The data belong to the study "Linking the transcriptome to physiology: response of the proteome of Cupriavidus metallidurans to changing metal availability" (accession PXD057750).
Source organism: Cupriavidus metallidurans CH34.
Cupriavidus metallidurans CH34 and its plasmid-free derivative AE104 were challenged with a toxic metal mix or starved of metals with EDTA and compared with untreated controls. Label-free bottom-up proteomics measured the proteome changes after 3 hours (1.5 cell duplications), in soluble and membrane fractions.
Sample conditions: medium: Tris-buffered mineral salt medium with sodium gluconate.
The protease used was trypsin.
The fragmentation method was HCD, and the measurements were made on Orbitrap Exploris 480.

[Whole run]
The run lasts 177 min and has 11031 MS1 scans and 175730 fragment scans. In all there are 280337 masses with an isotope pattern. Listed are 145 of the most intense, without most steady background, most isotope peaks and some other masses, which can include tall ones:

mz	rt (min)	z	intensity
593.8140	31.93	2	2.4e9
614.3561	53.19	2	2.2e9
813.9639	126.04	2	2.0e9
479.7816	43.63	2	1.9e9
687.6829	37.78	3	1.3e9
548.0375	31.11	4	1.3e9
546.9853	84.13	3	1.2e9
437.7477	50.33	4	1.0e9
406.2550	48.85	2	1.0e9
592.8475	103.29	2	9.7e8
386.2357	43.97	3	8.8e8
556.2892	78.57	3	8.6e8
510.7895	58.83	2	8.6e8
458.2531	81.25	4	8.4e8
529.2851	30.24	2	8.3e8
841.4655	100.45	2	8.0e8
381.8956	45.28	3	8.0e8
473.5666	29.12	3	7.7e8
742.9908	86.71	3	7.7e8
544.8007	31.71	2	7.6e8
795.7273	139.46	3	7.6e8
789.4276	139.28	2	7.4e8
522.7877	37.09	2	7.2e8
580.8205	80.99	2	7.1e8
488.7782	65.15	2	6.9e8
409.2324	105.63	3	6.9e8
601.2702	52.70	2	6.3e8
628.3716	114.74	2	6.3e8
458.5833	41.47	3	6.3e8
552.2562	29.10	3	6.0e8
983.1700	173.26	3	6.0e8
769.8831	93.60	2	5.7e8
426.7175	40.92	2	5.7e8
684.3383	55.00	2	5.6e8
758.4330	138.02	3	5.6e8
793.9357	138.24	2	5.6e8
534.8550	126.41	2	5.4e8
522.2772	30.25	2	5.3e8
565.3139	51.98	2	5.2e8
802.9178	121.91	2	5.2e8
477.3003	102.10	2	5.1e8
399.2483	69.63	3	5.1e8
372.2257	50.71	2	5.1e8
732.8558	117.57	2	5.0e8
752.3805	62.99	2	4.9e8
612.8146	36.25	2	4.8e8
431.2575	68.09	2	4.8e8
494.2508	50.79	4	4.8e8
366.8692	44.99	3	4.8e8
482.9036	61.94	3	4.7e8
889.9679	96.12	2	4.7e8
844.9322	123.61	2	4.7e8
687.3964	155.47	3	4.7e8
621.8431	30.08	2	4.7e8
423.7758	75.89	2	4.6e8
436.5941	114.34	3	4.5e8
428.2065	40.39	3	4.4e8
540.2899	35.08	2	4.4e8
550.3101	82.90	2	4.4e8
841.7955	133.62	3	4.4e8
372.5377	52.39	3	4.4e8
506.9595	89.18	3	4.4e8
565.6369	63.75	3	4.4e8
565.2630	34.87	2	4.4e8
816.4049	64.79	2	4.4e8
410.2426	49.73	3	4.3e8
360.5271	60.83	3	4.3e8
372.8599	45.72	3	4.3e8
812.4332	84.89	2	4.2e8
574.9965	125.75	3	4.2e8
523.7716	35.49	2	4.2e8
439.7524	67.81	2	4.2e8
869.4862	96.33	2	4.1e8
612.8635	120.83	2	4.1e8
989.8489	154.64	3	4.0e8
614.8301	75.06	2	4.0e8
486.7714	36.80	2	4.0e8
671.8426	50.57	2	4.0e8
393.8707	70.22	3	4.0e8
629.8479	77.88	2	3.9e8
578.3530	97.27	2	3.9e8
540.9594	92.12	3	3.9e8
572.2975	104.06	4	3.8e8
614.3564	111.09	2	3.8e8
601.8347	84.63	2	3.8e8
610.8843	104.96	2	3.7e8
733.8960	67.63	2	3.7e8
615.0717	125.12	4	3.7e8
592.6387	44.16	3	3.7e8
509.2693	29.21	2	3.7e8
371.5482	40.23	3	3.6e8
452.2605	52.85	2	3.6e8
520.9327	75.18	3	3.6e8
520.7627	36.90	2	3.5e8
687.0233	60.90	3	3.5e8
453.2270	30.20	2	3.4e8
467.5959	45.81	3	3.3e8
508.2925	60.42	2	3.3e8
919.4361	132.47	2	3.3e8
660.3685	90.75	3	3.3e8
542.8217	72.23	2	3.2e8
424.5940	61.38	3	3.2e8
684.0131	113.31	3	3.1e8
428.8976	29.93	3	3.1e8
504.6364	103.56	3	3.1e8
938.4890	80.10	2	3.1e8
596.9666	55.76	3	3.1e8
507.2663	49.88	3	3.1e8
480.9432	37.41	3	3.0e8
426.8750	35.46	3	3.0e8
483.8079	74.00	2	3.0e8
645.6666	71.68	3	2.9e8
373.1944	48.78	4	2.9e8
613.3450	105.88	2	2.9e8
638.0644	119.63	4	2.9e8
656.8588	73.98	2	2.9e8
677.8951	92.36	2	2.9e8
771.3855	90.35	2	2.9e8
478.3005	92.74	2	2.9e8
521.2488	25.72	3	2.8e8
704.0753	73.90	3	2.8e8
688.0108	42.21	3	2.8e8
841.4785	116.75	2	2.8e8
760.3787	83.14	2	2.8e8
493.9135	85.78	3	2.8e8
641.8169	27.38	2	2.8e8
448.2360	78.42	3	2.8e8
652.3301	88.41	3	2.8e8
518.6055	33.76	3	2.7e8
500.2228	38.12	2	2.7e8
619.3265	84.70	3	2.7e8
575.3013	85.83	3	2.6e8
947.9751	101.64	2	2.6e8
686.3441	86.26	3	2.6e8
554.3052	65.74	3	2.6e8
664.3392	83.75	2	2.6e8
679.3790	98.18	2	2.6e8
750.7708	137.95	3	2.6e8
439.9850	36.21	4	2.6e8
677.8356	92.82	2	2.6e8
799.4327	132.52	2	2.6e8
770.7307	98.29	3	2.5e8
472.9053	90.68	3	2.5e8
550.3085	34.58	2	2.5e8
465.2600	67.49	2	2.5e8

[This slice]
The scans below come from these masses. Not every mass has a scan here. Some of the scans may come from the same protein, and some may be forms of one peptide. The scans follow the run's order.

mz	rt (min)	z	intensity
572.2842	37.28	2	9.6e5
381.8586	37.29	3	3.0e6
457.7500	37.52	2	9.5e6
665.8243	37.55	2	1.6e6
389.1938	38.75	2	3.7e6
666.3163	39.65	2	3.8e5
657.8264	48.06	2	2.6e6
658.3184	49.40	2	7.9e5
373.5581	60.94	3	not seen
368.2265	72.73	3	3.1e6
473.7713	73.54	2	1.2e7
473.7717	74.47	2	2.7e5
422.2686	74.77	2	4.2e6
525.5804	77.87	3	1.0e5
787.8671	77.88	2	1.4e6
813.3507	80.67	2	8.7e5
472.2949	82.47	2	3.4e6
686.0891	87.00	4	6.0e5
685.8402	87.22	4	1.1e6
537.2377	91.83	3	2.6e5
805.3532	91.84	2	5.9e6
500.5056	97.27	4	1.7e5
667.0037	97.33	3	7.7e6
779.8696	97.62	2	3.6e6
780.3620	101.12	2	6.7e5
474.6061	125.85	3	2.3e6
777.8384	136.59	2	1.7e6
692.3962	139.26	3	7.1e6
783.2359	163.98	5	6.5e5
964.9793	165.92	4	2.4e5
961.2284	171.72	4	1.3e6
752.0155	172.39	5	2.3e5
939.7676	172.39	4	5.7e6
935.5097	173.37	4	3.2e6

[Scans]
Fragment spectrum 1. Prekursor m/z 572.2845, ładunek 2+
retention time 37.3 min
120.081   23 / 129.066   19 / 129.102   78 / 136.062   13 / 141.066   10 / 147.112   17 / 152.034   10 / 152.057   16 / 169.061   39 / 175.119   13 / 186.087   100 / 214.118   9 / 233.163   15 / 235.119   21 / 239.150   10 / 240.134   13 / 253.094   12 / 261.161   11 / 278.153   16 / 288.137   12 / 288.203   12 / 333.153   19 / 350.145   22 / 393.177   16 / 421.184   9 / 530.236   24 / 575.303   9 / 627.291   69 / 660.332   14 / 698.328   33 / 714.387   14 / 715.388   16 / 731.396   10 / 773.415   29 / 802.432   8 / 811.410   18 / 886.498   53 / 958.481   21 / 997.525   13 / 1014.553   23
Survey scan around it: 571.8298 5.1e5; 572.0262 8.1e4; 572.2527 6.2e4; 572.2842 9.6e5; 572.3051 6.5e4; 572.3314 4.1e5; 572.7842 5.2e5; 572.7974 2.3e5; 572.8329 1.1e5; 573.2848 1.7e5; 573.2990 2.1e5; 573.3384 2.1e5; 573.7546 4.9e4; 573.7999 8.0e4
Possible peptides:
#1 GQFLAPHDMK (confidence 99%)
From: 2-dehydro-3-deoxyphosphooctonate aldolase (kdsA, Q1LPI7)
Identified fragments: [(147.112, "y1"), (278.153, "y2"), (393.177, "y3"), (530.236, "y4"), (627.291, "y5"), (698.328, "y6"), (811.410, "y7"), (958.481, "y8"), (186.087, "b2"), (333.153, "b3"), (129.102, "y1-H2O"), (169.061, "b2-NH3"), (233.163, "int. FL-CO"), (235.119, "int. PH"), (253.094, "int. HD"), (261.161, "int. FL"), (350.145, "int. PHD"), (421.184, "int. APHD"), (120.081, "imm F")]

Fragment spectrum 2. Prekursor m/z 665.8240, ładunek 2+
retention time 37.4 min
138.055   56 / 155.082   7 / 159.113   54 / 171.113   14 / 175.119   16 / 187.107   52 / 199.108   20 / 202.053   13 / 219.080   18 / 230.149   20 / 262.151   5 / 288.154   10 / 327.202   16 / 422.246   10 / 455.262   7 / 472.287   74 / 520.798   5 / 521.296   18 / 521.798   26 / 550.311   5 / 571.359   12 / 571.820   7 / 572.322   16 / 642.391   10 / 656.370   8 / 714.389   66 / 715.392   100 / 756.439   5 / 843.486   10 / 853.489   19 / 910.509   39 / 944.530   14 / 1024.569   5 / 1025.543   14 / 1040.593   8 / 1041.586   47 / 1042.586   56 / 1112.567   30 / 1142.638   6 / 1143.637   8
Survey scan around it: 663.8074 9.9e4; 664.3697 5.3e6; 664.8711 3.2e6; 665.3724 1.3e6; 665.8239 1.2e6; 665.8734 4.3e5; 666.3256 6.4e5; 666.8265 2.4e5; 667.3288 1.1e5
Possible peptides:
#1 AM(ox)SDGPNAVPLSR (confidence 99%)
From: 2-dehydro-3-deoxyphosphooctonate aldolase (kdsA, Q1LPI7)
Identified fragments: [(175.119, "y1"), (262.151, "y2"), (472.287, "y4"), (571.359, "y5"), (642.391, "y6"), (756.439, "y7"), (853.489, "y8"), (910.509, "y9"), (1025.543, "y10"), (1112.567, "y11"), (219.080, "b2"), (455.262, "y4-NH3"), (155.082, "b2-CH4SO")]

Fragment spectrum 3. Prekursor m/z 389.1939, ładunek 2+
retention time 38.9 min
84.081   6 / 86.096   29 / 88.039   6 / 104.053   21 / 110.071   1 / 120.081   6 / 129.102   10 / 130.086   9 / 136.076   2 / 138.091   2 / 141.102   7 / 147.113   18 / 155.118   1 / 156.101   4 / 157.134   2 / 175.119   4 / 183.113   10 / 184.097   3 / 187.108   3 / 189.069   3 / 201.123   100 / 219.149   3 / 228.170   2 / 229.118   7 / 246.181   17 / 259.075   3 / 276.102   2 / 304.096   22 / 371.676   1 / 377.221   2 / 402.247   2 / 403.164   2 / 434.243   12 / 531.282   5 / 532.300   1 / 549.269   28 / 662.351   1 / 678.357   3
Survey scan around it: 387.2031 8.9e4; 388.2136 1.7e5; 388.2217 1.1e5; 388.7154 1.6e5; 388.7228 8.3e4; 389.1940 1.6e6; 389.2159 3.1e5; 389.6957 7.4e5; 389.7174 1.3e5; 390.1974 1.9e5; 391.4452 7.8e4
Possible peptides:
#1 DLDGMVK (confidence 99%)
From: 2-dehydro-3-deoxyphosphooctonate aldolase (kdsA, Q1LPI7)
Identified fragments: [(147.113, "y1"), (246.181, "y2"), (377.221, "y3"), (434.243, "y4"), (549.269, "y5"), (662.351, "y6"), (229.118, "b2"), (129.102, "y1-H2O"), (130.086, "y1-NH3"), (228.170, "y2-H2O"), (88.039, "a1"), (201.123, "a2"), (189.069, "int. GM"), (304.096, "int. DGM"), (403.164, "int. DGMV"), (84.081, "imm K-NH3"), (86.096, "imm L/I"), (104.053, "imm M")]

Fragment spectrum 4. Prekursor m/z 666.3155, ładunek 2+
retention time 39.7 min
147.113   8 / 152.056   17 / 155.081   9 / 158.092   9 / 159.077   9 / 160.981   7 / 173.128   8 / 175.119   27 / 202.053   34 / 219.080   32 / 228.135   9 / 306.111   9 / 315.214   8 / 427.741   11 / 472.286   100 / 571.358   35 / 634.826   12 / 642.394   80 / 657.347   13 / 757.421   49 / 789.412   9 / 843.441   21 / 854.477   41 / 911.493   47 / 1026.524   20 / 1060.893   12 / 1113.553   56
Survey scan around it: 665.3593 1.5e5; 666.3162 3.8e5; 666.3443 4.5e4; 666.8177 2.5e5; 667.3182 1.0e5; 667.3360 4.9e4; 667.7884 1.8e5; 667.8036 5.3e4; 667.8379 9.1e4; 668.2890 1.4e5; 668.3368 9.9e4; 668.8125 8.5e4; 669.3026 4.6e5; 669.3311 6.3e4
Compared with scan 2, the neutral mass is about 0.98 Da heavier. Recurring here: scan 2's b2, y1, y4, y5 and y6. Moved by the same mass: that scan's y7 to 757.421, y8 to 854.477, y9 to 911.493, y10 to 1026.524, y11 to 1113.553.
Possible peptides:
#1 AM(ox)SDGPN(deam)AVPLSR (confidence 99%)
From: 2-dehydro-3-deoxyphosphooctonate aldolase (kdsA, Q1LPI7)
Identified fragments: [(175.119, "y1"), (472.286, "y4"), (571.358, "y5"), (642.394, "y6"), (757.421, "y7"), (854.477, "y8"), (427.741, "y8 2+"), (911.493, "y9"), (1026.524, "y10"), (1113.553, "y11"), (219.080, "b2"), (306.111, "b3"), (158.092, "y1-NH3"), (155.081, "b2-CH4SO")]

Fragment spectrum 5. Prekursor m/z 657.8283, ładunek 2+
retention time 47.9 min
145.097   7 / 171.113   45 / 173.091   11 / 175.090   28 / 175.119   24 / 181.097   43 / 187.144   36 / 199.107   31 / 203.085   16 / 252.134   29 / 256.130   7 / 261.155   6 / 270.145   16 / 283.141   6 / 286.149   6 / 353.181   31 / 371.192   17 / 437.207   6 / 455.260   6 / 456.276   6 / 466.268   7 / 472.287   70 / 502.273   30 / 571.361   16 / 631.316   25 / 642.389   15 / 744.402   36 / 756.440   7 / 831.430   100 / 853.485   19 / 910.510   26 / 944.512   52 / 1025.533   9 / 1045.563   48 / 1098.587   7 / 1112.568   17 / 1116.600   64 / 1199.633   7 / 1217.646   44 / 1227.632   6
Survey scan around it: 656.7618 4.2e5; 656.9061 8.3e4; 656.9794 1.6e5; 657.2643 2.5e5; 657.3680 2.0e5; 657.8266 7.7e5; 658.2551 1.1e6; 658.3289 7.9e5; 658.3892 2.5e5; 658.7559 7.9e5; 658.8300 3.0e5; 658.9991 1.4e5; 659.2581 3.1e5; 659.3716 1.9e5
Against scan 2, this peptide measures about 15.99 Da lighter. Shared peaks include that scan's y4, y5, y6, y7, y8, y9, y10 and y11. Shifted by that mass: that scan's b2 to 203.085.
Possible peptides:
#1 AMSDGPNAVPLSR (confidence 99%)
From: 2-dehydro-3-deoxyphosphooctonate aldolase (kdsA, Q1LPI7)
Identified fragments: [(175.119, "y1"), (472.287, "y4"), (571.361, "y5"), (642.389, "y6"), (756.440, "y7"), (853.485, "y8"), (910.510, "y9"), (1025.533, "y10"), (1112.568, "y11"), (203.085, "b2"), (455.260, "y4-NH3"), (175.090, "a2"), (283.141, "int. PNA")]

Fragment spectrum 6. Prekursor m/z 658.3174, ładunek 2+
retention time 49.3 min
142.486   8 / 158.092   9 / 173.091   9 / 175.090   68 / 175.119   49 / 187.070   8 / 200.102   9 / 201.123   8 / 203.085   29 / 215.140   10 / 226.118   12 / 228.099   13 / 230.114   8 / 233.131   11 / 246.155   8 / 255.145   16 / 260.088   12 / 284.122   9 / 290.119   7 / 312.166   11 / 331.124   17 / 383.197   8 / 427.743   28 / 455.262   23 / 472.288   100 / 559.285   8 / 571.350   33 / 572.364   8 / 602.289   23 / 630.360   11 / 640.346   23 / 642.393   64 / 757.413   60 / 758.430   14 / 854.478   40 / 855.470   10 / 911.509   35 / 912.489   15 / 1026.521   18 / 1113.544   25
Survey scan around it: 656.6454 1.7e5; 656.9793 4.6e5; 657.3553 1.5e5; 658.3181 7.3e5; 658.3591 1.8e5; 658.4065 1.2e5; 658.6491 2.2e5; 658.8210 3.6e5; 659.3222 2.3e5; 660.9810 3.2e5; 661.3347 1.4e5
Against scan 5, the neutral mass is about 0.98 Da heavier. Recurring here: that scan's b2, y1, y4, y5 and y6. Moved by the same mass: scan 5's y7 to 757.413, y8 to 854.478, y9 to 911.509, y10 to 1026.521, y11 to 1113.544.
Possible peptides:
#1 AMSDGPN(deam)AVPLSR (confidence 99%)
From: 2-dehydro-3-deoxyphosphooctonate aldolase (kdsA, Q1LPI7)
Identified fragments: [(175.119, "y1"), (472.288, "y4"), (571.350, "y5"), (642.393, "y6"), (757.413, "y7"), (854.478, "y8"), (427.743, "y8 2+"), (911.509, "y9"), (1026.521, "y10"), (1113.544, "y11"), (203.085, "b2"), (290.119, "b3"), (158.092, "y1-NH3"), (455.262, "y4-NH3"), (175.090, "a2"), (187.070, "int. N(deam)A"), (201.123, "int. LS"), (260.088, "int. SDG"), (284.122, "int. PN(deam)A")]

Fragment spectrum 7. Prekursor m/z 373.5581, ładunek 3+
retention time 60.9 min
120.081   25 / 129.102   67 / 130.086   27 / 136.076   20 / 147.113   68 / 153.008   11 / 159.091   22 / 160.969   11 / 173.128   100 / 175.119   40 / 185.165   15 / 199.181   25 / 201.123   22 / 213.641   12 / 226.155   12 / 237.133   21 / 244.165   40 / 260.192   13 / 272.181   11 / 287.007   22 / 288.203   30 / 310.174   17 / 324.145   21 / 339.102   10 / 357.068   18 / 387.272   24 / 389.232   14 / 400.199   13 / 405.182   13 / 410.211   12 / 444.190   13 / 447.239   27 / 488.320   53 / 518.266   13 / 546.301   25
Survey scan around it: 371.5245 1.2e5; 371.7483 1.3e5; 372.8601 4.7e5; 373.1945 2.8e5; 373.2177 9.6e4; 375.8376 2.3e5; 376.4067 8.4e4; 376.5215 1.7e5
Possible peptides:
#1 M(ox)KELLTVLR (confidence 99%)
From: 2-dehydro-3-deoxyphosphooctonate aldolase (kdsA, Q1LPI7)
Identified fragments: [(175.119, "y1"), (288.203, "y2"), (387.272, "y3"), (488.320, "y4"), (405.182, "b3"), (518.266, "b4")]

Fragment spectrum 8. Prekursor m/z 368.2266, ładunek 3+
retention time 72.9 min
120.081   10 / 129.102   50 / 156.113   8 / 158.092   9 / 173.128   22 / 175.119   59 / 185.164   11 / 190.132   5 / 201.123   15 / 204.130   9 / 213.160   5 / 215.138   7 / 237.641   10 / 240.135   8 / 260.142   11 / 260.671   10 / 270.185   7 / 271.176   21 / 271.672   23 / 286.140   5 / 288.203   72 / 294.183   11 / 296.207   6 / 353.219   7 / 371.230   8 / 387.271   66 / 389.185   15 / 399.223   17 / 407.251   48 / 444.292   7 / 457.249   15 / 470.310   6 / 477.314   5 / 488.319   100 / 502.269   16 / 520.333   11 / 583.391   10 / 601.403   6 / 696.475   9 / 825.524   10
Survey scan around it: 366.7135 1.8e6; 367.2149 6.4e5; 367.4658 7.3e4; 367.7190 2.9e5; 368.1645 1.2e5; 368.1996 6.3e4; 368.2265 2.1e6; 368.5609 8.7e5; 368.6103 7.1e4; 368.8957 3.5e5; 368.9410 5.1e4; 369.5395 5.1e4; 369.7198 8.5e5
Relative to scan 7, the neutral mass is about 15.99 Da lighter. The peaks in common include that scan's y1, y2, y3 and y4. Moved by the same mass: that scan's b3 to 389.185, b4 to 502.269.
Possible peptides:
#1 MKELLTVLR (confidence 99%)
From: 2-dehydro-3-deoxyphosphooctonate aldolase (kdsA, Q1LPI7)
Identified fragments: [(175.119, "y1"), (288.203, "y2"), (387.271, "y3"), (488.319, "y4"), (601.403, "y5"), (260.142, "b2"), (389.185, "b3"), (502.269, "b4"), (158.092, "y1-NH3"), (271.176, "y2-NH3"), (470.310, "y4-H2O"), (583.391, "y5-H2O"), (696.475, "y6-H2O"), (825.524, "y7-H2O"), (477.314, "y8-H2O 2+"), (173.128, "int. TV-CO"), (185.164, "int. VL-CO"), (201.123, "int. TV"), (213.160, "int. VL"), (215.138, "int. LT"), (353.219, "int. KEL-H2O"), (371.230, "int. KEL")]

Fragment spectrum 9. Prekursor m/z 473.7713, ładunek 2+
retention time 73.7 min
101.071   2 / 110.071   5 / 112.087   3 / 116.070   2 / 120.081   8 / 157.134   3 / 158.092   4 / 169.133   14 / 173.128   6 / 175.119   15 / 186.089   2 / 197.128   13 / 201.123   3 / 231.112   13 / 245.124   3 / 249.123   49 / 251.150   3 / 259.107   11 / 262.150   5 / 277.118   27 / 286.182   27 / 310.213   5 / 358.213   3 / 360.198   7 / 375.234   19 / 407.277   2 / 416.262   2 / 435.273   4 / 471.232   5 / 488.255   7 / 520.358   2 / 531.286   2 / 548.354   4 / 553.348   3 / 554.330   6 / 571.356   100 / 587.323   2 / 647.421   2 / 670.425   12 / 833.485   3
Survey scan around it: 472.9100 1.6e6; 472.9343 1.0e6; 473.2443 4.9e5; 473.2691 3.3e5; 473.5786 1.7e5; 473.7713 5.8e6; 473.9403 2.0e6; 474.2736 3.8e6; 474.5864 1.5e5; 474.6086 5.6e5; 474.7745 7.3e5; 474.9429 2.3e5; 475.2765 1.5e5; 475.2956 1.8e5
Possible peptides:
#1 EFVPVLSR (confidence 99%)
From: 2-dehydro-3-deoxyphosphooctonate aldolase (kdsA, Q1LPI7)
Identified fragments: [(175.119, "y1"), (262.150, "y2"), (375.234, "y3"), (571.356, "y5"), (286.182, "y5 2+"), (670.425, "y6"), (277.118, "b2"), (158.092, "y1-NH3"), (245.124, "y2-NH3"), (553.348, "y5-H2O"), (554.330, "y5-NH3"), (259.107, "b2-H2O"), (249.123, "a2"), (169.133, "int. VP-CO"), (173.128, "int. LS-CO"), (197.128, "int. VP"), (201.123, "int. LS"), (310.213, "int. PVL"), (112.087, "imm R-NH3"), (120.081, "imm F")]
Probably co-isolated: ALLHLVADVQANR, 3+, precursor 473.94. Ions: y3 360.198, b4 435.273, y4 488.255, b5 548.354, y5 587.323, b6 647.421, b8 833.485

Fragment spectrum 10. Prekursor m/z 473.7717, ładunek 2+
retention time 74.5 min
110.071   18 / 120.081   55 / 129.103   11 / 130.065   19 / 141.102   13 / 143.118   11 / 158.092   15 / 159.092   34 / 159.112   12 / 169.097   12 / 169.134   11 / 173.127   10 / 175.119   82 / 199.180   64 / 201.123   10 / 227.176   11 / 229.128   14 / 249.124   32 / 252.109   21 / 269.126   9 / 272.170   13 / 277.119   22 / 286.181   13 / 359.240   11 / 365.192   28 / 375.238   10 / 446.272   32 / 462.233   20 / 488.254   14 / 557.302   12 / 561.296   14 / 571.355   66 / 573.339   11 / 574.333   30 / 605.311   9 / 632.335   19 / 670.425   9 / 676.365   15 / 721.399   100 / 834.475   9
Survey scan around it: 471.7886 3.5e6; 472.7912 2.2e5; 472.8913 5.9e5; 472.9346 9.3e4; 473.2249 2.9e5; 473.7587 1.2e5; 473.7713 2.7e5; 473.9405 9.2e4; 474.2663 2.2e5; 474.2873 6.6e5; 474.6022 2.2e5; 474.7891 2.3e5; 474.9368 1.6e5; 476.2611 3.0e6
Same precursor as scan 9. Shared peaks include scan 9's b2, y1, y3, y5, y5 2+ and y6.
Possible peptides:
#1 EFVPVLSR (confidence 95%)
From: 2-dehydro-3-deoxyphosphooctonate aldolase (kdsA, Q1LPI7)
Identified fragments: [(175.119, "y1"), (375.238, "y3"), (571.355, "y5"), (286.181, "y5 2+"), (670.425, "y6"), (277.119, "b2"), (158.092, "y1-NH3"), (249.124, "a2"), (120.081, "imm F")]
Probably co-isolated: LIFQSIAR, 2+, precursor 474.29. Ions: b2 227.176, y3 359.240, y4 446.272, y5 574.333, y6 721.399

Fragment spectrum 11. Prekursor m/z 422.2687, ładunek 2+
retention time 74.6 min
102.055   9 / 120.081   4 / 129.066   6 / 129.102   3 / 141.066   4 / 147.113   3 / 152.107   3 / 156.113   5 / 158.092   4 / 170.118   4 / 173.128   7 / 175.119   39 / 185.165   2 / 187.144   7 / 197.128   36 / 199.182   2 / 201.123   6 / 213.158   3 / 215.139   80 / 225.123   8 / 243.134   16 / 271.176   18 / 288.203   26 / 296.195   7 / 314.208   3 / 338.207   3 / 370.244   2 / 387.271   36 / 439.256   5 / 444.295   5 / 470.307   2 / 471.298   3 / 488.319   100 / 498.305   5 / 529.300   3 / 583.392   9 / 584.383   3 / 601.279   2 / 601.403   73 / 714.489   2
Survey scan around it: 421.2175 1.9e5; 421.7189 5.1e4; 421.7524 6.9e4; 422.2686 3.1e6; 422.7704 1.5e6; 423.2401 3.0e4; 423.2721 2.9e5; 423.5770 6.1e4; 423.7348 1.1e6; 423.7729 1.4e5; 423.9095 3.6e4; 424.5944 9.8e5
Compared with scan 8, this peptide measures about 259.14 Da lighter. The peaks in common include scan 8's y1, y2, y3, y4 and y5. Shifted by that mass: that scan's b4 to 243.134 (b2 here).
Possible peptides:
#1 ELLTVLR (confidence 99%)
From: 2-dehydro-3-deoxyphosphooctonate aldolase (kdsA, Q1LPI7)
Identified fragments: [(175.119, "y1"), (288.203, "y2"), (387.271, "y3"), (488.319, "y4"), (601.403, "y5"), (714.489, "y6"), (243.134, "b2"), (158.092, "y1-NH3"), (271.176, "y2-NH3"), (370.244, "y3-NH3"), (470.307, "y4-H2O"), (583.392, "y5-H2O"), (225.123, "b2-H2O"), (338.207, "b3-H2O"), (439.256, "b4-H2O"), (102.055, "a1"), (215.139, "a2"), (173.128, "int. TV-CO"), (185.165, "int. VL-CO"), (201.123, "int. TV"), (213.158, "int. VL"), (296.195, "int. LTV-H2O"), (314.208, "int. LTV")]

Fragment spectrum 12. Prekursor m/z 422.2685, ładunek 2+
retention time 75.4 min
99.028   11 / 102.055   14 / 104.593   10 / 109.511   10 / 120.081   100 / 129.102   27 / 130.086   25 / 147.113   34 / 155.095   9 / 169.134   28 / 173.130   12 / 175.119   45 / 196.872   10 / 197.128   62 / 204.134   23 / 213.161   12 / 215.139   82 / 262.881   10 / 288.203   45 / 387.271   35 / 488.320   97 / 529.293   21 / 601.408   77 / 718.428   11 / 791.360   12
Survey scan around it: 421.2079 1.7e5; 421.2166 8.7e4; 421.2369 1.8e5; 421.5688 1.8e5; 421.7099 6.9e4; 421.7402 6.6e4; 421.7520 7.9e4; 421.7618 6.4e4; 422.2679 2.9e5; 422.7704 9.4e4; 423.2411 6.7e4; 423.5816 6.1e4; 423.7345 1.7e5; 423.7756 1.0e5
The same precursor as scan 11. The peaks in common include scan 11's y1, y2, y3, y4 and y5.
Possible peptides:
#1 ELLTVLR (confidence 98%)
From: 2-dehydro-3-deoxyphosphooctonate aldolase (kdsA, Q1LPI7)
Identified fragments: [(175.119, "y1"), (288.203, "y2"), (387.271, "y3"), (488.320, "y4"), (601.408, "y5"), (102.055, "a1"), (215.139, "a2"), (213.161, "int. VL")]

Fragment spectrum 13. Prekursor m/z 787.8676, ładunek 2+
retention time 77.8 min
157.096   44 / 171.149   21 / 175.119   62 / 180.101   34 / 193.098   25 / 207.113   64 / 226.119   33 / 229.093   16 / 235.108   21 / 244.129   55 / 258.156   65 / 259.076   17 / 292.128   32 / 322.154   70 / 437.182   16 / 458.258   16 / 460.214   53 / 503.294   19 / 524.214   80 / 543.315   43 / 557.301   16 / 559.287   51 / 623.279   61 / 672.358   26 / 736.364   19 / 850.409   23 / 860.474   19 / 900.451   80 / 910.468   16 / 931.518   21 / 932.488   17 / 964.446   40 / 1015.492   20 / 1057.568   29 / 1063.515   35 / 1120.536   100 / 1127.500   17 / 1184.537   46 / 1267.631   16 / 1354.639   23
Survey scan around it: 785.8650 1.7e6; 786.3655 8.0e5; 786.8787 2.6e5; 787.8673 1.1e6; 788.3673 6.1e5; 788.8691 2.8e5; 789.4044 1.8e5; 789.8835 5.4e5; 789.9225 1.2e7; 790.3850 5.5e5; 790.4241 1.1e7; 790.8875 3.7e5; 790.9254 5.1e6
Possible peptides:
#1 GVSFGYNNLVSDM(ox)R (confidence 99%)
From: 2-dehydro-3-deoxyphosphooctonate aldolase (kdsA, Q1LPI7)
Identified fragments: [(175.119, "y1"), (322.154, "y2"), (437.182, "y3"), (524.214, "y4"), (623.279, "y5"), (736.364, "y6"), (850.409, "y7"), (964.446, "y8"), (1184.537, "y10"), (157.096, "b2"), (244.129, "b3"), (258.156, "y2-CH4SO"), (460.214, "y4-CH4SO"), (559.287, "y5-CH4SO"), (900.451, "y8-CH4SO"), (1063.515, "y9-CH4SO"), (1354.639, "y12-CH4SO"), (226.119, "b3-H2O"), (1120.536, "b11-H2O"), (207.113, "int. SF-CO"), (229.093, "int. NN"), (235.108, "int. SF"), (292.128, "int. SFG")]

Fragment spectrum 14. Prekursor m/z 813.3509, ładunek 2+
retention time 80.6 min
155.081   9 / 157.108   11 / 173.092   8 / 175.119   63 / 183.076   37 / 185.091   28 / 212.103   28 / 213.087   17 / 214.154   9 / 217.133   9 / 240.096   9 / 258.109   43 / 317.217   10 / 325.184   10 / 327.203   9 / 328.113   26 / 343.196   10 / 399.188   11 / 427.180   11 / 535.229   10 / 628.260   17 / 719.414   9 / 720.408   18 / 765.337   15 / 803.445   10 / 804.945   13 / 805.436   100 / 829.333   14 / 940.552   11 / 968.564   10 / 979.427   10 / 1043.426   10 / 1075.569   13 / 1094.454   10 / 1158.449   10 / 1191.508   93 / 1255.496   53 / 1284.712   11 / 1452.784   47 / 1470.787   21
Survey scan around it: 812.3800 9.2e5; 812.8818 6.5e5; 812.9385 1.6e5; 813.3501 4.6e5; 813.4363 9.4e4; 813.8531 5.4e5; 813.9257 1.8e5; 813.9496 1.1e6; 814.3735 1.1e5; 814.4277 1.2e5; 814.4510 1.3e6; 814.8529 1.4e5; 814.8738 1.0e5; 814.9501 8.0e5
Possible peptides:
#1 EAGLPDDVFM(ox)AC(cam)ER (confidence 99%)
From: 2-dehydro-3-deoxyphosphooctonate aldolase (kdsA, Q1LPI7)
Identified fragments: [(175.119, "y1"), (535.229, "y4"), (829.333, "y6"), (1043.426, "y8"), (1158.449, "y9"), (1255.496, "y10"), (628.260, "y10 2+"), (258.109, "b3"), (157.108, "y1-H2O"), (765.337, "y6-CH4SO"), (979.427, "y8-CH4SO"), (1094.454, "y9-CH4SO"), (1191.508, "y10-CH4SO"), (183.076, "b2-H2O"), (240.096, "b3-H2O"), (173.092, "a2"), (328.113, "int. PDD"), (427.180, "int. PDDV")]

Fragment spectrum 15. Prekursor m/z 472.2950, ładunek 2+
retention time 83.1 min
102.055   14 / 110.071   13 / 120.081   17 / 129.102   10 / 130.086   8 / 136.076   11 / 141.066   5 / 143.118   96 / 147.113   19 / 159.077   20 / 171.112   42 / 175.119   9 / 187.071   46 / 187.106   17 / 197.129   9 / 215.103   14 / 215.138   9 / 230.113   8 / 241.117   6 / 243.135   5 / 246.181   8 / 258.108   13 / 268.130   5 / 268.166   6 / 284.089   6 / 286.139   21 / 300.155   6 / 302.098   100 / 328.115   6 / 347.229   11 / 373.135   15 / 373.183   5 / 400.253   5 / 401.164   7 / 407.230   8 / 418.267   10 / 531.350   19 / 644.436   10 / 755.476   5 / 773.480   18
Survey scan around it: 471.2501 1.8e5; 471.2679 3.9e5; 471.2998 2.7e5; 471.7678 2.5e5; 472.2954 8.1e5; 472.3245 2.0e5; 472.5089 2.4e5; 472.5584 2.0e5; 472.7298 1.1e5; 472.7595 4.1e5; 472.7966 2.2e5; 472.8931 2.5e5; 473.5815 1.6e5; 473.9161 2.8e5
Possible peptides:
#1 GLEILATVK (confidence 99%)
From: 2-dehydro-3-deoxyphosphooctonate aldolase (kdsA, Q1LPI7)
Identified fragments: [(147.113, "y1"), (246.181, "y2"), (347.229, "y3"), (418.267, "y4"), (531.350, "y5"), (644.436, "y6"), (773.480, "y7"), (171.112, "b2"), (300.155, "b3"), (129.102, "y1-H2O"), (130.086, "y1-NH3"), (400.253, "y4-H2O"), (755.476, "y7-H2O"), (143.118, "a2"), (102.055, "imm E")]

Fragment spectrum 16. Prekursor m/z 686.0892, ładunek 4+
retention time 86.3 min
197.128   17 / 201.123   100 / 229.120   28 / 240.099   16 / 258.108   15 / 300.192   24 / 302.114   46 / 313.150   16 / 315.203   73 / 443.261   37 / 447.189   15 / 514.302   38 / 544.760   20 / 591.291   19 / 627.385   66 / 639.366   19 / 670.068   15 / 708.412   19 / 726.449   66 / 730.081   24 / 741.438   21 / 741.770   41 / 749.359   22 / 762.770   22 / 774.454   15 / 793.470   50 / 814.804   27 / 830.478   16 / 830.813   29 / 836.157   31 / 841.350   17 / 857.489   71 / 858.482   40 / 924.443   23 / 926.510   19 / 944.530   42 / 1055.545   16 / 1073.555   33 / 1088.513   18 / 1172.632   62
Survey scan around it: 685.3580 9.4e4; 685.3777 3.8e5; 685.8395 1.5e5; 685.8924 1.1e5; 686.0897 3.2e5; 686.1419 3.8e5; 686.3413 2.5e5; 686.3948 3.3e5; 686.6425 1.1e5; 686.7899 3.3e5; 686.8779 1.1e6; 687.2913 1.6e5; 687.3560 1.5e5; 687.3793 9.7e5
Possible peptides:
#1 ETGAPVVFDATHSVQLPGGQGTSSGGQR at M+1 (confidence 60%)
#2 another sequence or form (confidence 40%)
From: 2-dehydro-3-deoxyphosphooctonate aldolase (kdsA, Q1LPI7), if the peptide is right
Identified fragments: [(591.291, "y6"), (749.359, "y8"), (544.760, "y12 2+"), (1088.513, "b11")]

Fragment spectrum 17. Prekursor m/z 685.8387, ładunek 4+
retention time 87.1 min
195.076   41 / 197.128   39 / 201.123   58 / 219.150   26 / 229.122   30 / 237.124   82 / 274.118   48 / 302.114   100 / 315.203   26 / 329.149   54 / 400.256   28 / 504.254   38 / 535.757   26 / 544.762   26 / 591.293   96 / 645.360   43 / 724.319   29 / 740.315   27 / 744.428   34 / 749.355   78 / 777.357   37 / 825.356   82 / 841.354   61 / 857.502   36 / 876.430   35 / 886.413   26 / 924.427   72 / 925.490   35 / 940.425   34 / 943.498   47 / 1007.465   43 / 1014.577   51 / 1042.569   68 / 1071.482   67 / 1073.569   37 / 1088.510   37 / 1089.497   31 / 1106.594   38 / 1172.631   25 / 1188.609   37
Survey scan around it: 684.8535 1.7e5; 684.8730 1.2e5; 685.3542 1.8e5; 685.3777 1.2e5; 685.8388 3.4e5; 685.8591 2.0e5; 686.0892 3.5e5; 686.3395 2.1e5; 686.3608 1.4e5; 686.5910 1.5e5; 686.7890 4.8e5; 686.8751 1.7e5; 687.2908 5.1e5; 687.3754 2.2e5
Possible peptides:
#1 ETGAPVVFDATHSVQLPGGQGTSSGGQR (confidence 60%)
#2 another sequence or form (confidence 40%)
From: 2-dehydro-3-deoxyphosphooctonate aldolase (kdsA, Q1LPI7), if the peptide is right
Identified fragments: [(504.254, "y5"), (591.293, "y6"), (749.355, "y8"), (544.762, "y12 2+"), (1088.510, "b11"), (1071.482, "y12-NH3"), (535.757, "y12-H2O 2+")]

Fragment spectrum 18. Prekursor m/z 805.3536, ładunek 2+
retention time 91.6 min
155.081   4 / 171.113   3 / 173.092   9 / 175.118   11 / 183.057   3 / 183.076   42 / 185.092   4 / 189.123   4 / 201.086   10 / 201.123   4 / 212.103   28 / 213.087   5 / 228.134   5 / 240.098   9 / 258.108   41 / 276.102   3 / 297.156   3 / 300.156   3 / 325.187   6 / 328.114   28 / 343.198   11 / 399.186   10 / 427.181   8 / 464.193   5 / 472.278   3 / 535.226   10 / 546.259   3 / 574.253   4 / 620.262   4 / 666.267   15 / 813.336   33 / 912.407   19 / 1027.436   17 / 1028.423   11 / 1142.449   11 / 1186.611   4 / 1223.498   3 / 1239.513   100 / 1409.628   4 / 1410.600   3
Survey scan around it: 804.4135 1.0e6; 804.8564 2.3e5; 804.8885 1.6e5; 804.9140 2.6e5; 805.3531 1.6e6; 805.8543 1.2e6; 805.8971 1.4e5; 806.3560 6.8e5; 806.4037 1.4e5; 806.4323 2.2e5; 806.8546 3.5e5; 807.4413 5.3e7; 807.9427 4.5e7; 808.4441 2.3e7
Against scan 14, the neutral mass is about 15.99 Da lighter. Recurring here: that scan's b3, y1 and y4. Moved by the same mass, divided by the ion's charge: that scan's y6 to 813.336, y8 to 1027.436, y9 to 1142.449, y10 to 1239.513, y10 2+ to 620.262.
Possible peptides:
#1 EAGLPDDVFMAC(cam)ER (confidence 99%)
From: 2-dehydro-3-deoxyphosphooctonate aldolase (kdsA, Q1LPI7)
Identified fragments: [(175.118, "y1"), (464.193, "y3"), (535.226, "y4"), (666.267, "y5"), (813.336, "y6"), (912.407, "y7"), (1027.436, "y8"), (1142.449, "y9"), (1239.513, "y10"), (620.262, "y10 2+"), (1409.628, "y12"), (201.086, "b2"), (258.108, "b3"), (183.076, "b2-H2O"), (240.098, "b3-H2O"), (173.092, "a2"), (171.113, "int. GL"), (185.092, "int. PD-CO"), (213.087, "int. PD"), (328.114, "int. PDD"), (427.181, "int. PDDV"), (574.253, "int. PDDVF")]

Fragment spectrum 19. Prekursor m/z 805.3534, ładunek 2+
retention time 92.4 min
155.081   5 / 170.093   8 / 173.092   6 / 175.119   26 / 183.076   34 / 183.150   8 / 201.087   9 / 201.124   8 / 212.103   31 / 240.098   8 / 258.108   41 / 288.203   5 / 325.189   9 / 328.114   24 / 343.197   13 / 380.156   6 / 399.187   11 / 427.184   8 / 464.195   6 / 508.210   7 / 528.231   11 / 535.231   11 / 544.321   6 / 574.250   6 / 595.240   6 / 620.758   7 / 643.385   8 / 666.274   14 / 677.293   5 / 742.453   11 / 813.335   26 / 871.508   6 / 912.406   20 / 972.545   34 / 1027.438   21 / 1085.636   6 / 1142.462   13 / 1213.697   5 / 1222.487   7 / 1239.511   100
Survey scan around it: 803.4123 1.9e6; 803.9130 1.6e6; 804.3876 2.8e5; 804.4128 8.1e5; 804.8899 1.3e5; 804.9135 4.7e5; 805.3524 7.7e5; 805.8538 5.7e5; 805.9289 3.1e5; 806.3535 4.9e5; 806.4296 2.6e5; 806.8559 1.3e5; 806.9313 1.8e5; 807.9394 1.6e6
Same precursor as scan 18. The peaks in common include that scan's y3, y4, y5, y6, y7, y8, y9 and y10.
Possible peptides:
#1 EAGLPDDVFMAC(cam)ER (confidence 99%)
From: 2-dehydro-3-deoxyphosphooctonate aldolase (kdsA, Q1LPI7)
Identified fragments: [(175.119, "y1"), (464.195, "y3"), (535.231, "y4"), (666.274, "y5"), (813.335, "y6"), (912.406, "y7"), (1027.438, "y8"), (1142.462, "y9"), (1239.511, "y10"), (201.087, "b2"), (258.108, "b3"), (1222.487, "y10-NH3"), (183.076, "b2-H2O"), (240.098, "b3-H2O"), (173.092, "a2"), (328.114, "int. PDD"), (427.184, "int. PDDV"), (574.250, "int. PDDVF")]

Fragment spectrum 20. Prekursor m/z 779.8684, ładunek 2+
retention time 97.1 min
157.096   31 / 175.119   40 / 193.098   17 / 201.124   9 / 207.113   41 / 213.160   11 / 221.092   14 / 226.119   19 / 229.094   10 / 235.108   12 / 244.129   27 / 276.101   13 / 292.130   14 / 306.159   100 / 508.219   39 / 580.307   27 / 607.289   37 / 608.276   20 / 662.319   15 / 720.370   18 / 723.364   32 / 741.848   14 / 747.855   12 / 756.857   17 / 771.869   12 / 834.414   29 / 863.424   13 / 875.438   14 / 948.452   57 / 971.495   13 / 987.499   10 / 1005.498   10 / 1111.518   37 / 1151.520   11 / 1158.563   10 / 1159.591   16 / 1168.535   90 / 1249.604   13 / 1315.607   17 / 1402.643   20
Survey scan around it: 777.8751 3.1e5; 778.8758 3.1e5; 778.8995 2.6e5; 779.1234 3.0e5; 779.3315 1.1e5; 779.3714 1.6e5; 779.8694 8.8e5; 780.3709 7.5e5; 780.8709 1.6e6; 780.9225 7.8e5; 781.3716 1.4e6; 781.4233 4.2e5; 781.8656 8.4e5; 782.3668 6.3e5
Against scan 13, this peptide measures about 16.00 Da lighter. The peaks in common include that scan's b2, b3 and y1. Shifted by that mass: that scan's y2 to 306.159, y4 to 508.219, y5 to 607.289, y6 to 720.370, y7 to 834.414.
Possible peptides:
#1 GVSFGYNNLVSDMR (confidence 99%)
From: 2-dehydro-3-deoxyphosphooctonate aldolase (kdsA, Q1LPI7)
Identified fragments: [(175.119, "y1"), (306.159, "y2"), (508.219, "y4"), (607.289, "y5"), (720.370, "y6"), (834.414, "y7"), (948.452, "y8"), (1111.518, "y9"), (1168.535, "y10"), (1315.607, "y11"), (1402.643, "y12"), (157.096, "b2"), (244.129, "b3"), (1151.520, "y10-NH3"), (226.119, "b3-H2O"), (193.098, "int. GY-CO"), (207.113, "int. SF-CO"), (213.160, "int. LV"), (221.092, "int. GY"), (229.094, "int. NN"), (235.108, "int. SF"), (292.130, "int. SFG")]

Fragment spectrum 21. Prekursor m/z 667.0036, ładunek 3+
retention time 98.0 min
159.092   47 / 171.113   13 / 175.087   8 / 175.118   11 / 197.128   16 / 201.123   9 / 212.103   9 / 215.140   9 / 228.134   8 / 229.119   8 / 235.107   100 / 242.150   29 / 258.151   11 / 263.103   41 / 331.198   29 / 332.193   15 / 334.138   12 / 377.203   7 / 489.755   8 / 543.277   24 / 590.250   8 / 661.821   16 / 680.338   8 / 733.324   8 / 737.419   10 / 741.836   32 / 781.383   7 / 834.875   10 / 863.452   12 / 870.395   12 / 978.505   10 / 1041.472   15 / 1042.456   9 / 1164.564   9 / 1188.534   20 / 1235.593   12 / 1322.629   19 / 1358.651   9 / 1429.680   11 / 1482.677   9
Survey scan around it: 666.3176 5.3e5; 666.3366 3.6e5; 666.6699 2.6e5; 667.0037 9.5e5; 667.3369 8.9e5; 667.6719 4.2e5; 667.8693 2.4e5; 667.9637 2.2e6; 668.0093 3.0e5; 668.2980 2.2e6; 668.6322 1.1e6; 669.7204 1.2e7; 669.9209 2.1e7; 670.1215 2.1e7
Possible peptides:
#1 AAVATGVAGLFMETHPDPSK (confidence 90%)
From: 2-dehydro-3-deoxyphosphooctonate aldolase (kdsA, Q1LPI7)
Identified fragments: [(331.198, "y3"), (543.277, "y5"), (680.338, "y6"), (781.383, "y7"), (1041.472, "y9"), (1188.534, "y10"), (1358.651, "y12"), (1429.680, "y13"), (242.150, "b3"), (228.134, "int. GVA")]
Probably co-isolated: DFAWC(cam)SAADDRDLFGQK, 3+, precursor 667.96. Ions: b2 263.103, y3 332.193, b3 334.138, y8 978.505, y10 1164.564, y12 1322.629

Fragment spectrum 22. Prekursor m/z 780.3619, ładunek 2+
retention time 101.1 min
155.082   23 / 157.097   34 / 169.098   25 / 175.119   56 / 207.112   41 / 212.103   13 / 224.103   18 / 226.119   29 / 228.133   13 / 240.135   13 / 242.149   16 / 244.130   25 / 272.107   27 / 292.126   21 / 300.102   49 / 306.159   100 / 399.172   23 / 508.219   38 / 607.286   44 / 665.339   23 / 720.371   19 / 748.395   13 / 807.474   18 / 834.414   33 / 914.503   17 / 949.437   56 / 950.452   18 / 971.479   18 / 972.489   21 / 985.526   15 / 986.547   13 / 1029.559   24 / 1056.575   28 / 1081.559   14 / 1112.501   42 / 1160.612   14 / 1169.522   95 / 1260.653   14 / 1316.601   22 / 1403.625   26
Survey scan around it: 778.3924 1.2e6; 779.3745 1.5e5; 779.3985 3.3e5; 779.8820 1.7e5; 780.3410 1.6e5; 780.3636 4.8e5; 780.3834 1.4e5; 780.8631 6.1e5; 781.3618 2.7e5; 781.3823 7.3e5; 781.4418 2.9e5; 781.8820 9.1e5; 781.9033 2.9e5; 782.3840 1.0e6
Relative to scan 20, the neutral mass is about 0.99 Da heavier. The peaks in common include scan 20's b2, b3, y1, y2, y4, y5, y6 and y7. Shifted by that mass: scan 20's y8 to 949.437, y9 to 1112.501, y10 to 1169.522, y11 to 1316.601, y12 to 1403.625.
Possible peptides:
#1 GVSFGYN(deam)NLVSDMR (confidence 95%)
From: 2-dehydro-3-deoxyphosphooctonate aldolase (kdsA, Q1LPI7)
Identified fragments: [(175.119, "y1"), (306.159, "y2"), (508.219, "y4"), (607.286, "y5"), (720.371, "y6"), (834.414, "y7"), (949.437, "y8"), (1112.501, "y9"), (1169.522, "y10"), (1316.601, "y11"), (1403.625, "y12"), (157.097, "b2"), (244.130, "b3"), (226.119, "b3-H2O"), (228.133, "int. NL")]

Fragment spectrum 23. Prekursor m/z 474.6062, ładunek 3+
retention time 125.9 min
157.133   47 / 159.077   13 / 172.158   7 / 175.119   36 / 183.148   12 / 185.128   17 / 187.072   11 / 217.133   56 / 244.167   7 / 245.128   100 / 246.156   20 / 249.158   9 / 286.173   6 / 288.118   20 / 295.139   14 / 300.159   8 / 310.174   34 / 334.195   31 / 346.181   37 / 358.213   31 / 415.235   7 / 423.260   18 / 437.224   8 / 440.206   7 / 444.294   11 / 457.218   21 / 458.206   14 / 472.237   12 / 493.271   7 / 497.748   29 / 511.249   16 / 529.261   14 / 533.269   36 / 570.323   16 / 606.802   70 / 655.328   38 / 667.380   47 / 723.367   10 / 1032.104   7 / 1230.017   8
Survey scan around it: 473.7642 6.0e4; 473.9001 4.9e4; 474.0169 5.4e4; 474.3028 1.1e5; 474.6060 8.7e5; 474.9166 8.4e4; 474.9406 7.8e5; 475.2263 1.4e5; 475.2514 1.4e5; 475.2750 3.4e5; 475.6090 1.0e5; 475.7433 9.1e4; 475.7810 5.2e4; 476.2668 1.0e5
Possible peptides:
#1 AITGELGIPFIYK (confidence 98%)
From: 2-dehydro-3-deoxyphosphooctonate aldolase (kdsA, Q1LPI7)
Identified fragments: [(310.174, "y2"), (423.260, "y3"), (570.323, "y4"), (667.380, "y5"), (334.195, "y5 2+"), (185.128, "b2"), (286.173, "b3"), (472.237, "b5"), (157.133, "a2"), (288.118, "int. TGE"), (358.213, "int. IPF")]

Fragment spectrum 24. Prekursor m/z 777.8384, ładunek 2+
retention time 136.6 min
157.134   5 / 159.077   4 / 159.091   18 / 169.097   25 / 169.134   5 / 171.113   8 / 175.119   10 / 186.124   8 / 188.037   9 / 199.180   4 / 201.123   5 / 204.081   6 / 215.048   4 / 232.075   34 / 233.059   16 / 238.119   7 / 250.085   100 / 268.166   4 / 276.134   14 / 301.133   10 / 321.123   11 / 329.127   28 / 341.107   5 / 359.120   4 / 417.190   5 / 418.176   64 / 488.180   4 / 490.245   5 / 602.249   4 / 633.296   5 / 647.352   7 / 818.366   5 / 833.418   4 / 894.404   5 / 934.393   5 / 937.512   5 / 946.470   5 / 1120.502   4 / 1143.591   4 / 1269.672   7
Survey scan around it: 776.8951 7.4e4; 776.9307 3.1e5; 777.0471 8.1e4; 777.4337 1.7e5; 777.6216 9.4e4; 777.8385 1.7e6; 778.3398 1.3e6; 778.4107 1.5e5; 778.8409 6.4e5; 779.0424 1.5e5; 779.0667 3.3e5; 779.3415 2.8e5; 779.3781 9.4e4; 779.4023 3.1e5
Possible peptides:
#1 AGFLEDNFGWPAC(cam)A (confidence 90%)
From: 2-dehydro-3-deoxyphosphooctonate aldolase (kdsA, Q1LPI7)
Identified fragments: [(250.085, "y2"), (321.123, "y3"), (418.176, "y4"), (276.134, "b3"), (894.404, "b8"), (232.075, "y2-H2O"), (934.393, "b9-NH3"), (169.097, "int. PA"), (329.127, "int. PAC(cam)"), (341.107, "int. EDN-H2O"), (359.120, "int. EDN"), (159.091, "imm W")]

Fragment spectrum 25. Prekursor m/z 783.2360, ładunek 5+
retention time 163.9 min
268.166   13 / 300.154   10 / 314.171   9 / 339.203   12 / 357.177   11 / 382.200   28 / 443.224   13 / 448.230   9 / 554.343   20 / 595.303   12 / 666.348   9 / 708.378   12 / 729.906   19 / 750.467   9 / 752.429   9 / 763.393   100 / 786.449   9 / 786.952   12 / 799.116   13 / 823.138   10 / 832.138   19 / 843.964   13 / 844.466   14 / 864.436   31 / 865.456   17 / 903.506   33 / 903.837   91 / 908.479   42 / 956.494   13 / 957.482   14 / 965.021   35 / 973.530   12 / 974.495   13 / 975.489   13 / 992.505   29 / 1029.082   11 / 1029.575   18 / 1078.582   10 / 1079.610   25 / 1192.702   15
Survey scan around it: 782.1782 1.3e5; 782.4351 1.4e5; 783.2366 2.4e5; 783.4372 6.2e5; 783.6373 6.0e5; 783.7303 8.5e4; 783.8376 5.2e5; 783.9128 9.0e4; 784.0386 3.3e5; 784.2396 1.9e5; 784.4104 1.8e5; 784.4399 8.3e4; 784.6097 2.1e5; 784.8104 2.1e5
Possible peptides:
#1 RQIGVPVLTDIHEIDEIKPVAAVVDVLQTPAFLC(cam)R (confidence 99%)
From: 2-dehydro-3-deoxyphosphooctonate aldolase (kdsA, Q1LPI7)
Identified fragments: [(448.230, "y3"), (595.303, "y4"), (666.348, "y5"), (763.393, "y6"), (382.200, "y6 2+"), (864.436, "y7"), (992.505, "y8"), (554.343, "b5"), (750.467, "b7"), (1079.610, "b10"), (1192.702, "b11"), (729.906, "b13 2+"), (786.449, "b14 2+"), (843.964, "b15 2+"), (908.479, "b16 2+"), (965.021, "b17 2+"), (1029.082, "b18 2+"), (799.116, "b22 3+"), (832.138, "b23 3+"), (903.506, "b25 3+"), (974.495, "y8-H2O"), (975.489, "y8-NH3"), (956.494, "b17-NH3 2+"), (268.166, "int. PVA"), (314.171, "int. VVD"), (339.203, "int. PVAA"), (786.952, "b14 2+ iso1"), (844.466, "b15 2+ iso1"), (903.837, "b25 3+ iso1"), (1029.575, "b18 2+ iso1")]

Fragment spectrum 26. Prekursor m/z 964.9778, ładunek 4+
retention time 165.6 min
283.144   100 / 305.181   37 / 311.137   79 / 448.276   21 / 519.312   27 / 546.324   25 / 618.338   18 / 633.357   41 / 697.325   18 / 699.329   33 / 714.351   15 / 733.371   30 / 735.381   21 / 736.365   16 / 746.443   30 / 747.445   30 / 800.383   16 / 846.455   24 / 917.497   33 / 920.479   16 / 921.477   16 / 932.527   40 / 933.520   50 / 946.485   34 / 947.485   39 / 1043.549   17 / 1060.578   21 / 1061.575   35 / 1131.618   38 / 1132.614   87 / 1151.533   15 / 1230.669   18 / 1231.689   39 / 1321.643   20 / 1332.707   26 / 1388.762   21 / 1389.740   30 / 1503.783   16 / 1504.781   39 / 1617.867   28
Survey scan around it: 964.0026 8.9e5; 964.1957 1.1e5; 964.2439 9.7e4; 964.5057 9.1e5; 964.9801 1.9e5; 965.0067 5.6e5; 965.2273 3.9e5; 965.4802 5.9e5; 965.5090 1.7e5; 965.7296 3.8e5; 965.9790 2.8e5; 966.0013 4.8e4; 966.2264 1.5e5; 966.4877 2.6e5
Possible peptides:
#1 LC(cam)GFDVGLDKPFFLIAGPC(cam)VIESEQM(ox)ALDTAGELK (confidence 60%)
#2 another sequence or form (confidence 40%)
From: 2-dehydro-3-deoxyphosphooctonate aldolase (kdsA, Q1LPI7), if the peptide is right
Identified fragments: [(618.338, "y6"), (733.371, "y7"), (846.455, "y8"), (917.497, "y9"), (1321.643, "y12")]

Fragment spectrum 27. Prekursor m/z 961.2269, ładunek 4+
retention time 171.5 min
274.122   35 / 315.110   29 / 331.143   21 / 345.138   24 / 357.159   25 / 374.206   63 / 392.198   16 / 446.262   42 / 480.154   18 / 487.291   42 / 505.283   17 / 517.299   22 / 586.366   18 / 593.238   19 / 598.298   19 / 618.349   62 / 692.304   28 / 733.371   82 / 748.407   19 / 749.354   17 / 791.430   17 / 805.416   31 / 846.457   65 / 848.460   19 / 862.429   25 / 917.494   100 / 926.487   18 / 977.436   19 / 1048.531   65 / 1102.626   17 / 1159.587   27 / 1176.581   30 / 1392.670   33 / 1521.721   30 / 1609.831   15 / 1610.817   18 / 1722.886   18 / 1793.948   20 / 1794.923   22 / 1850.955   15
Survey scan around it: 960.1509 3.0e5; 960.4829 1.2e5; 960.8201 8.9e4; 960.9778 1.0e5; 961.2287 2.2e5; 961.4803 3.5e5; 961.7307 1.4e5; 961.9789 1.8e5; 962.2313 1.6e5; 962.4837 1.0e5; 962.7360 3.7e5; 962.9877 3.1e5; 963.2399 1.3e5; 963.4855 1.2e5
Possible peptides:
#1 LC(cam)GFDVGLDKPFFLIAGPC(cam)VIESEQMALDTAGELK at M+1 (confidence 99%)
From: 2-dehydro-3-deoxyphosphooctonate aldolase (kdsA, Q1LPI7)
Identified fragments: [(446.262, "y4"), (517.299, "y5"), (618.349, "y6"), (733.371, "y7"), (846.457, "y8"), (917.494, "y9"), (1048.531, "y10"), (1176.581, "y11"), (1392.670, "y13"), (1521.721, "y14"), (274.122, "b2"), (331.143, "b3"), (593.238, "b5"), (692.304, "b6"), (862.429, "b8"), (977.436, "b9"), (1609.831, "b14"), (805.416, "b14 2+"), (1722.886, "b15"), (1793.948, "b16"), (1850.955, "b17"), (1159.587, "y11-NH3"), (315.110, "int. GPC(cam)"), (345.138, "int. SEQ"), (357.159, "int. PC(cam)V"), (392.198, "int. PFF"), (480.154, "int. C(cam)GFD"), (505.283, "int. PFFL")]

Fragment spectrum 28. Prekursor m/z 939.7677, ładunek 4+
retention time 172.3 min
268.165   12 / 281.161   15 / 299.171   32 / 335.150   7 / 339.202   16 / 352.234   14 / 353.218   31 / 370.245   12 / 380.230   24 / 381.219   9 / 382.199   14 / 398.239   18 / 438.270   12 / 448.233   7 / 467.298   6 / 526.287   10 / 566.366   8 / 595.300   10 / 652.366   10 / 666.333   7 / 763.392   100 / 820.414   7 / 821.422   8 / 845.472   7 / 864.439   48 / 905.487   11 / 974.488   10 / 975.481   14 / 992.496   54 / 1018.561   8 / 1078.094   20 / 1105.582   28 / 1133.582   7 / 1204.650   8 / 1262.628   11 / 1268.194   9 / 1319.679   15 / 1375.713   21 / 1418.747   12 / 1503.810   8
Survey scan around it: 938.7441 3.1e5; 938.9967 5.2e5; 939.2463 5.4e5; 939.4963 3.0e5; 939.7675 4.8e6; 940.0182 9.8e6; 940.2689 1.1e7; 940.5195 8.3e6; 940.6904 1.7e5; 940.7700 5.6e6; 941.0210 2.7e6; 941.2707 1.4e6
Compared with scan 25, this peptide measures about 156.10 Da lighter. Shared peaks include scan 25's y3, y4, y5, y6, y6 2+, y7 and y8. Moved by the same mass: scan 25's b5 to 398.239 (b4 here).
Possible peptides:
#1 QIGVPVLTDIHEIDEIKPVAAVVDVLQTPAFLC(cam)R (confidence 90%)
From: 2-dehydro-3-deoxyphosphooctonate aldolase (kdsA, Q1LPI7)
Identified fragments: [(335.150, "y2"), (448.233, "y3"), (595.300, "y4"), (666.333, "y5"), (763.392, "y6"), (382.199, "y6 2+"), (864.439, "y7"), (992.496, "y8"), (1105.582, "y9"), (1204.650, "y10"), (1319.679, "y11"), (1418.747, "y12"), (299.171, "b3"), (398.239, "b4"), (974.488, "y8-H2O"), (281.161, "b3-H2O"), (380.230, "b4-H2O"), (821.422, "b15-H2O 2+"), (1268.194, "b24-NH3 2+"), (370.245, "a4"), (268.165, "int. PVA"), (339.202, "int. PVAA"), (353.218, "int. GVPV"), (438.270, "int. PVAAV"), (526.287, "int. PVLTD")]

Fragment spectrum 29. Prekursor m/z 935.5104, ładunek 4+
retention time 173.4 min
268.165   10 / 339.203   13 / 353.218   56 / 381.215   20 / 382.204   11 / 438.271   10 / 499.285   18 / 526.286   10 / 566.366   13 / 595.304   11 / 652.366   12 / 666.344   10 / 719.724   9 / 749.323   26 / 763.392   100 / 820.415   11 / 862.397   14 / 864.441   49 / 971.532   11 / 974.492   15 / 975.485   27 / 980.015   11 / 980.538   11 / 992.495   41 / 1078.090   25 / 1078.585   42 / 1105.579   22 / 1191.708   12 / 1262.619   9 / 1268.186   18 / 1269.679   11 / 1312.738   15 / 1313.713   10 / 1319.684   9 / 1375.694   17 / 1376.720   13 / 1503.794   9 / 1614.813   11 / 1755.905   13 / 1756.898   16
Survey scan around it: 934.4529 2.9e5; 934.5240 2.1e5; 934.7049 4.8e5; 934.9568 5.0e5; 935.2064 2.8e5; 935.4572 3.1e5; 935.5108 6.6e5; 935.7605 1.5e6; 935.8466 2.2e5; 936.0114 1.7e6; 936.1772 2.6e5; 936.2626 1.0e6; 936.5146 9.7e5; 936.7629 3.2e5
Against scan 28, this peptide measures about 17.03 Da lighter. Shared peaks include that scan's y4, y5, y6, y6 2+, y7, y8, y9 and y11. Shifted by that mass: that scan's b4 to 381.215.
Possible peptides:
#1 (pyro)-QIGVPVLTDIHEIDEIKPVAAVVDVLQTPAFLC(cam)R (confidence 90%)
From: 2-dehydro-3-deoxyphosphooctonate aldolase (kdsA, Q1LPI7)
Identified fragments: [(595.304, "y4"), (666.344, "y5"), (763.392, "y6"), (382.204, "y6 2+"), (864.441, "y7"), (992.495, "y8"), (1105.579, "y9"), (1319.684, "y11"), (381.215, "b4"), (1755.905, "b16"), (1268.186, "b24 2+"), (974.492, "y8-H2O"), (975.485, "y8-NH3"), (353.218, "a4"), (268.165, "int. PVA"), (339.203, "int. PVAA"), (438.271, "int. PVAAV"), (526.286, "int. PVLTD"), (1756.898, "b16 iso1")]

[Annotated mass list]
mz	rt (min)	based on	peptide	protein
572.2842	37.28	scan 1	GQFLAPHDMK	kdsA
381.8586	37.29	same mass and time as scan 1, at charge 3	GQFLAPHDMK	kdsA
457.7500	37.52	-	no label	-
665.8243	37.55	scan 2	AM(ox)SDGPNAVPLSR	kdsA
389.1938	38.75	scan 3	DLDGMVK	kdsA
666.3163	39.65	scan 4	AM(ox)SDGPN(deam)AVPLSR	kdsA
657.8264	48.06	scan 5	AMSDGPNAVPLSR	kdsA
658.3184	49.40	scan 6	AMSDGPN(deam)AVPLSR	kdsA
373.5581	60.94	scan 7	M(ox)KELLTVLR	kdsA
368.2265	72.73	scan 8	MKELLTVLR	kdsA
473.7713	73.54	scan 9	EFVPVLSR	kdsA
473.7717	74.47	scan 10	EFVPVLSR	kdsA
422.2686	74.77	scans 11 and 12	ELLTVLR	kdsA
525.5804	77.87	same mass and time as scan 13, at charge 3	GVSFGYNNLVSDM(ox)R	kdsA
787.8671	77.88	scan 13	GVSFGYNNLVSDM(ox)R	kdsA
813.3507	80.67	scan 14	EAGLPDDVFM(ox)AC(cam)ER	kdsA
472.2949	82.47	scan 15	GLEILATVK	kdsA
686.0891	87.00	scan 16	ETGAPVVFDATHSVQLPGGQGTSSGGQR at M+1 (uncertain)	kdsA, if the peptide is right
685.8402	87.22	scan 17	ETGAPVVFDATHSVQLPGGQGTSSGGQR (uncertain)	kdsA, if the peptide is right
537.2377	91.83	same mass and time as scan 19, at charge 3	EAGLPDDVFMAC(cam)ER	kdsA
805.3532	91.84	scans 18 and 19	EAGLPDDVFMAC(cam)ER	kdsA
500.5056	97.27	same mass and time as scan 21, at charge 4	AAVATGVAGLFMETHPDPSK	kdsA
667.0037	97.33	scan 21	AAVATGVAGLFMETHPDPSK	kdsA
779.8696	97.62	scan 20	GVSFGYNNLVSDMR	kdsA
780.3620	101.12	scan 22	GVSFGYN(deam)NLVSDMR	kdsA
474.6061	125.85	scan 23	AITGELGIPFIYK	kdsA
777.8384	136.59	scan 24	AGFLEDNFGWPAC(cam)A	kdsA
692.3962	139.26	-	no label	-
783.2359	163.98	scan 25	RQIGVPVLTDIHEIDEIKPVAAVVDVLQTPAFLC(cam)R	kdsA
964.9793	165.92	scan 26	LC(cam)GFDVGLDKPFFLIAGPC(cam)VIESEQM(ox)ALDTAGELK (uncertain)	kdsA, if the peptide is right
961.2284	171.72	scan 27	LC(cam)GFDVGLDKPFFLIAGPC(cam)VIESEQMALDTAGELK at M+1	kdsA
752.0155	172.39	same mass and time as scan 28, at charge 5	QIGVPVLTDIHEIDEIKPVAAVVDVLQTPAFLC(cam)R	kdsA
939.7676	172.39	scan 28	QIGVPVLTDIHEIDEIKPVAAVVDVLQTPAFLC(cam)R	kdsA
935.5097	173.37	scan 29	(pyro)-QIGVPVLTDIHEIDEIKPVAAVVDVLQTPAFLC(cam)R	kdsA

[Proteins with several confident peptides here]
- Scans 1, 2, 3, 4, 5, 6, 7, 8, 9, 10, 11, 12, 13, 14, 15, 18, 19, 20, 21, 22, 23, 24, 25, 27, 28 and 29: 15 peptides of 2-dehydro-3-deoxyphosphooctonate aldolase (kdsA, Q1LPI7). These scans cover residues 3-50, 72-115, 135-144, 156-183, 218-274 and 276-289 of its 289 residues. Scans 16, 17 and 26 may belong here too.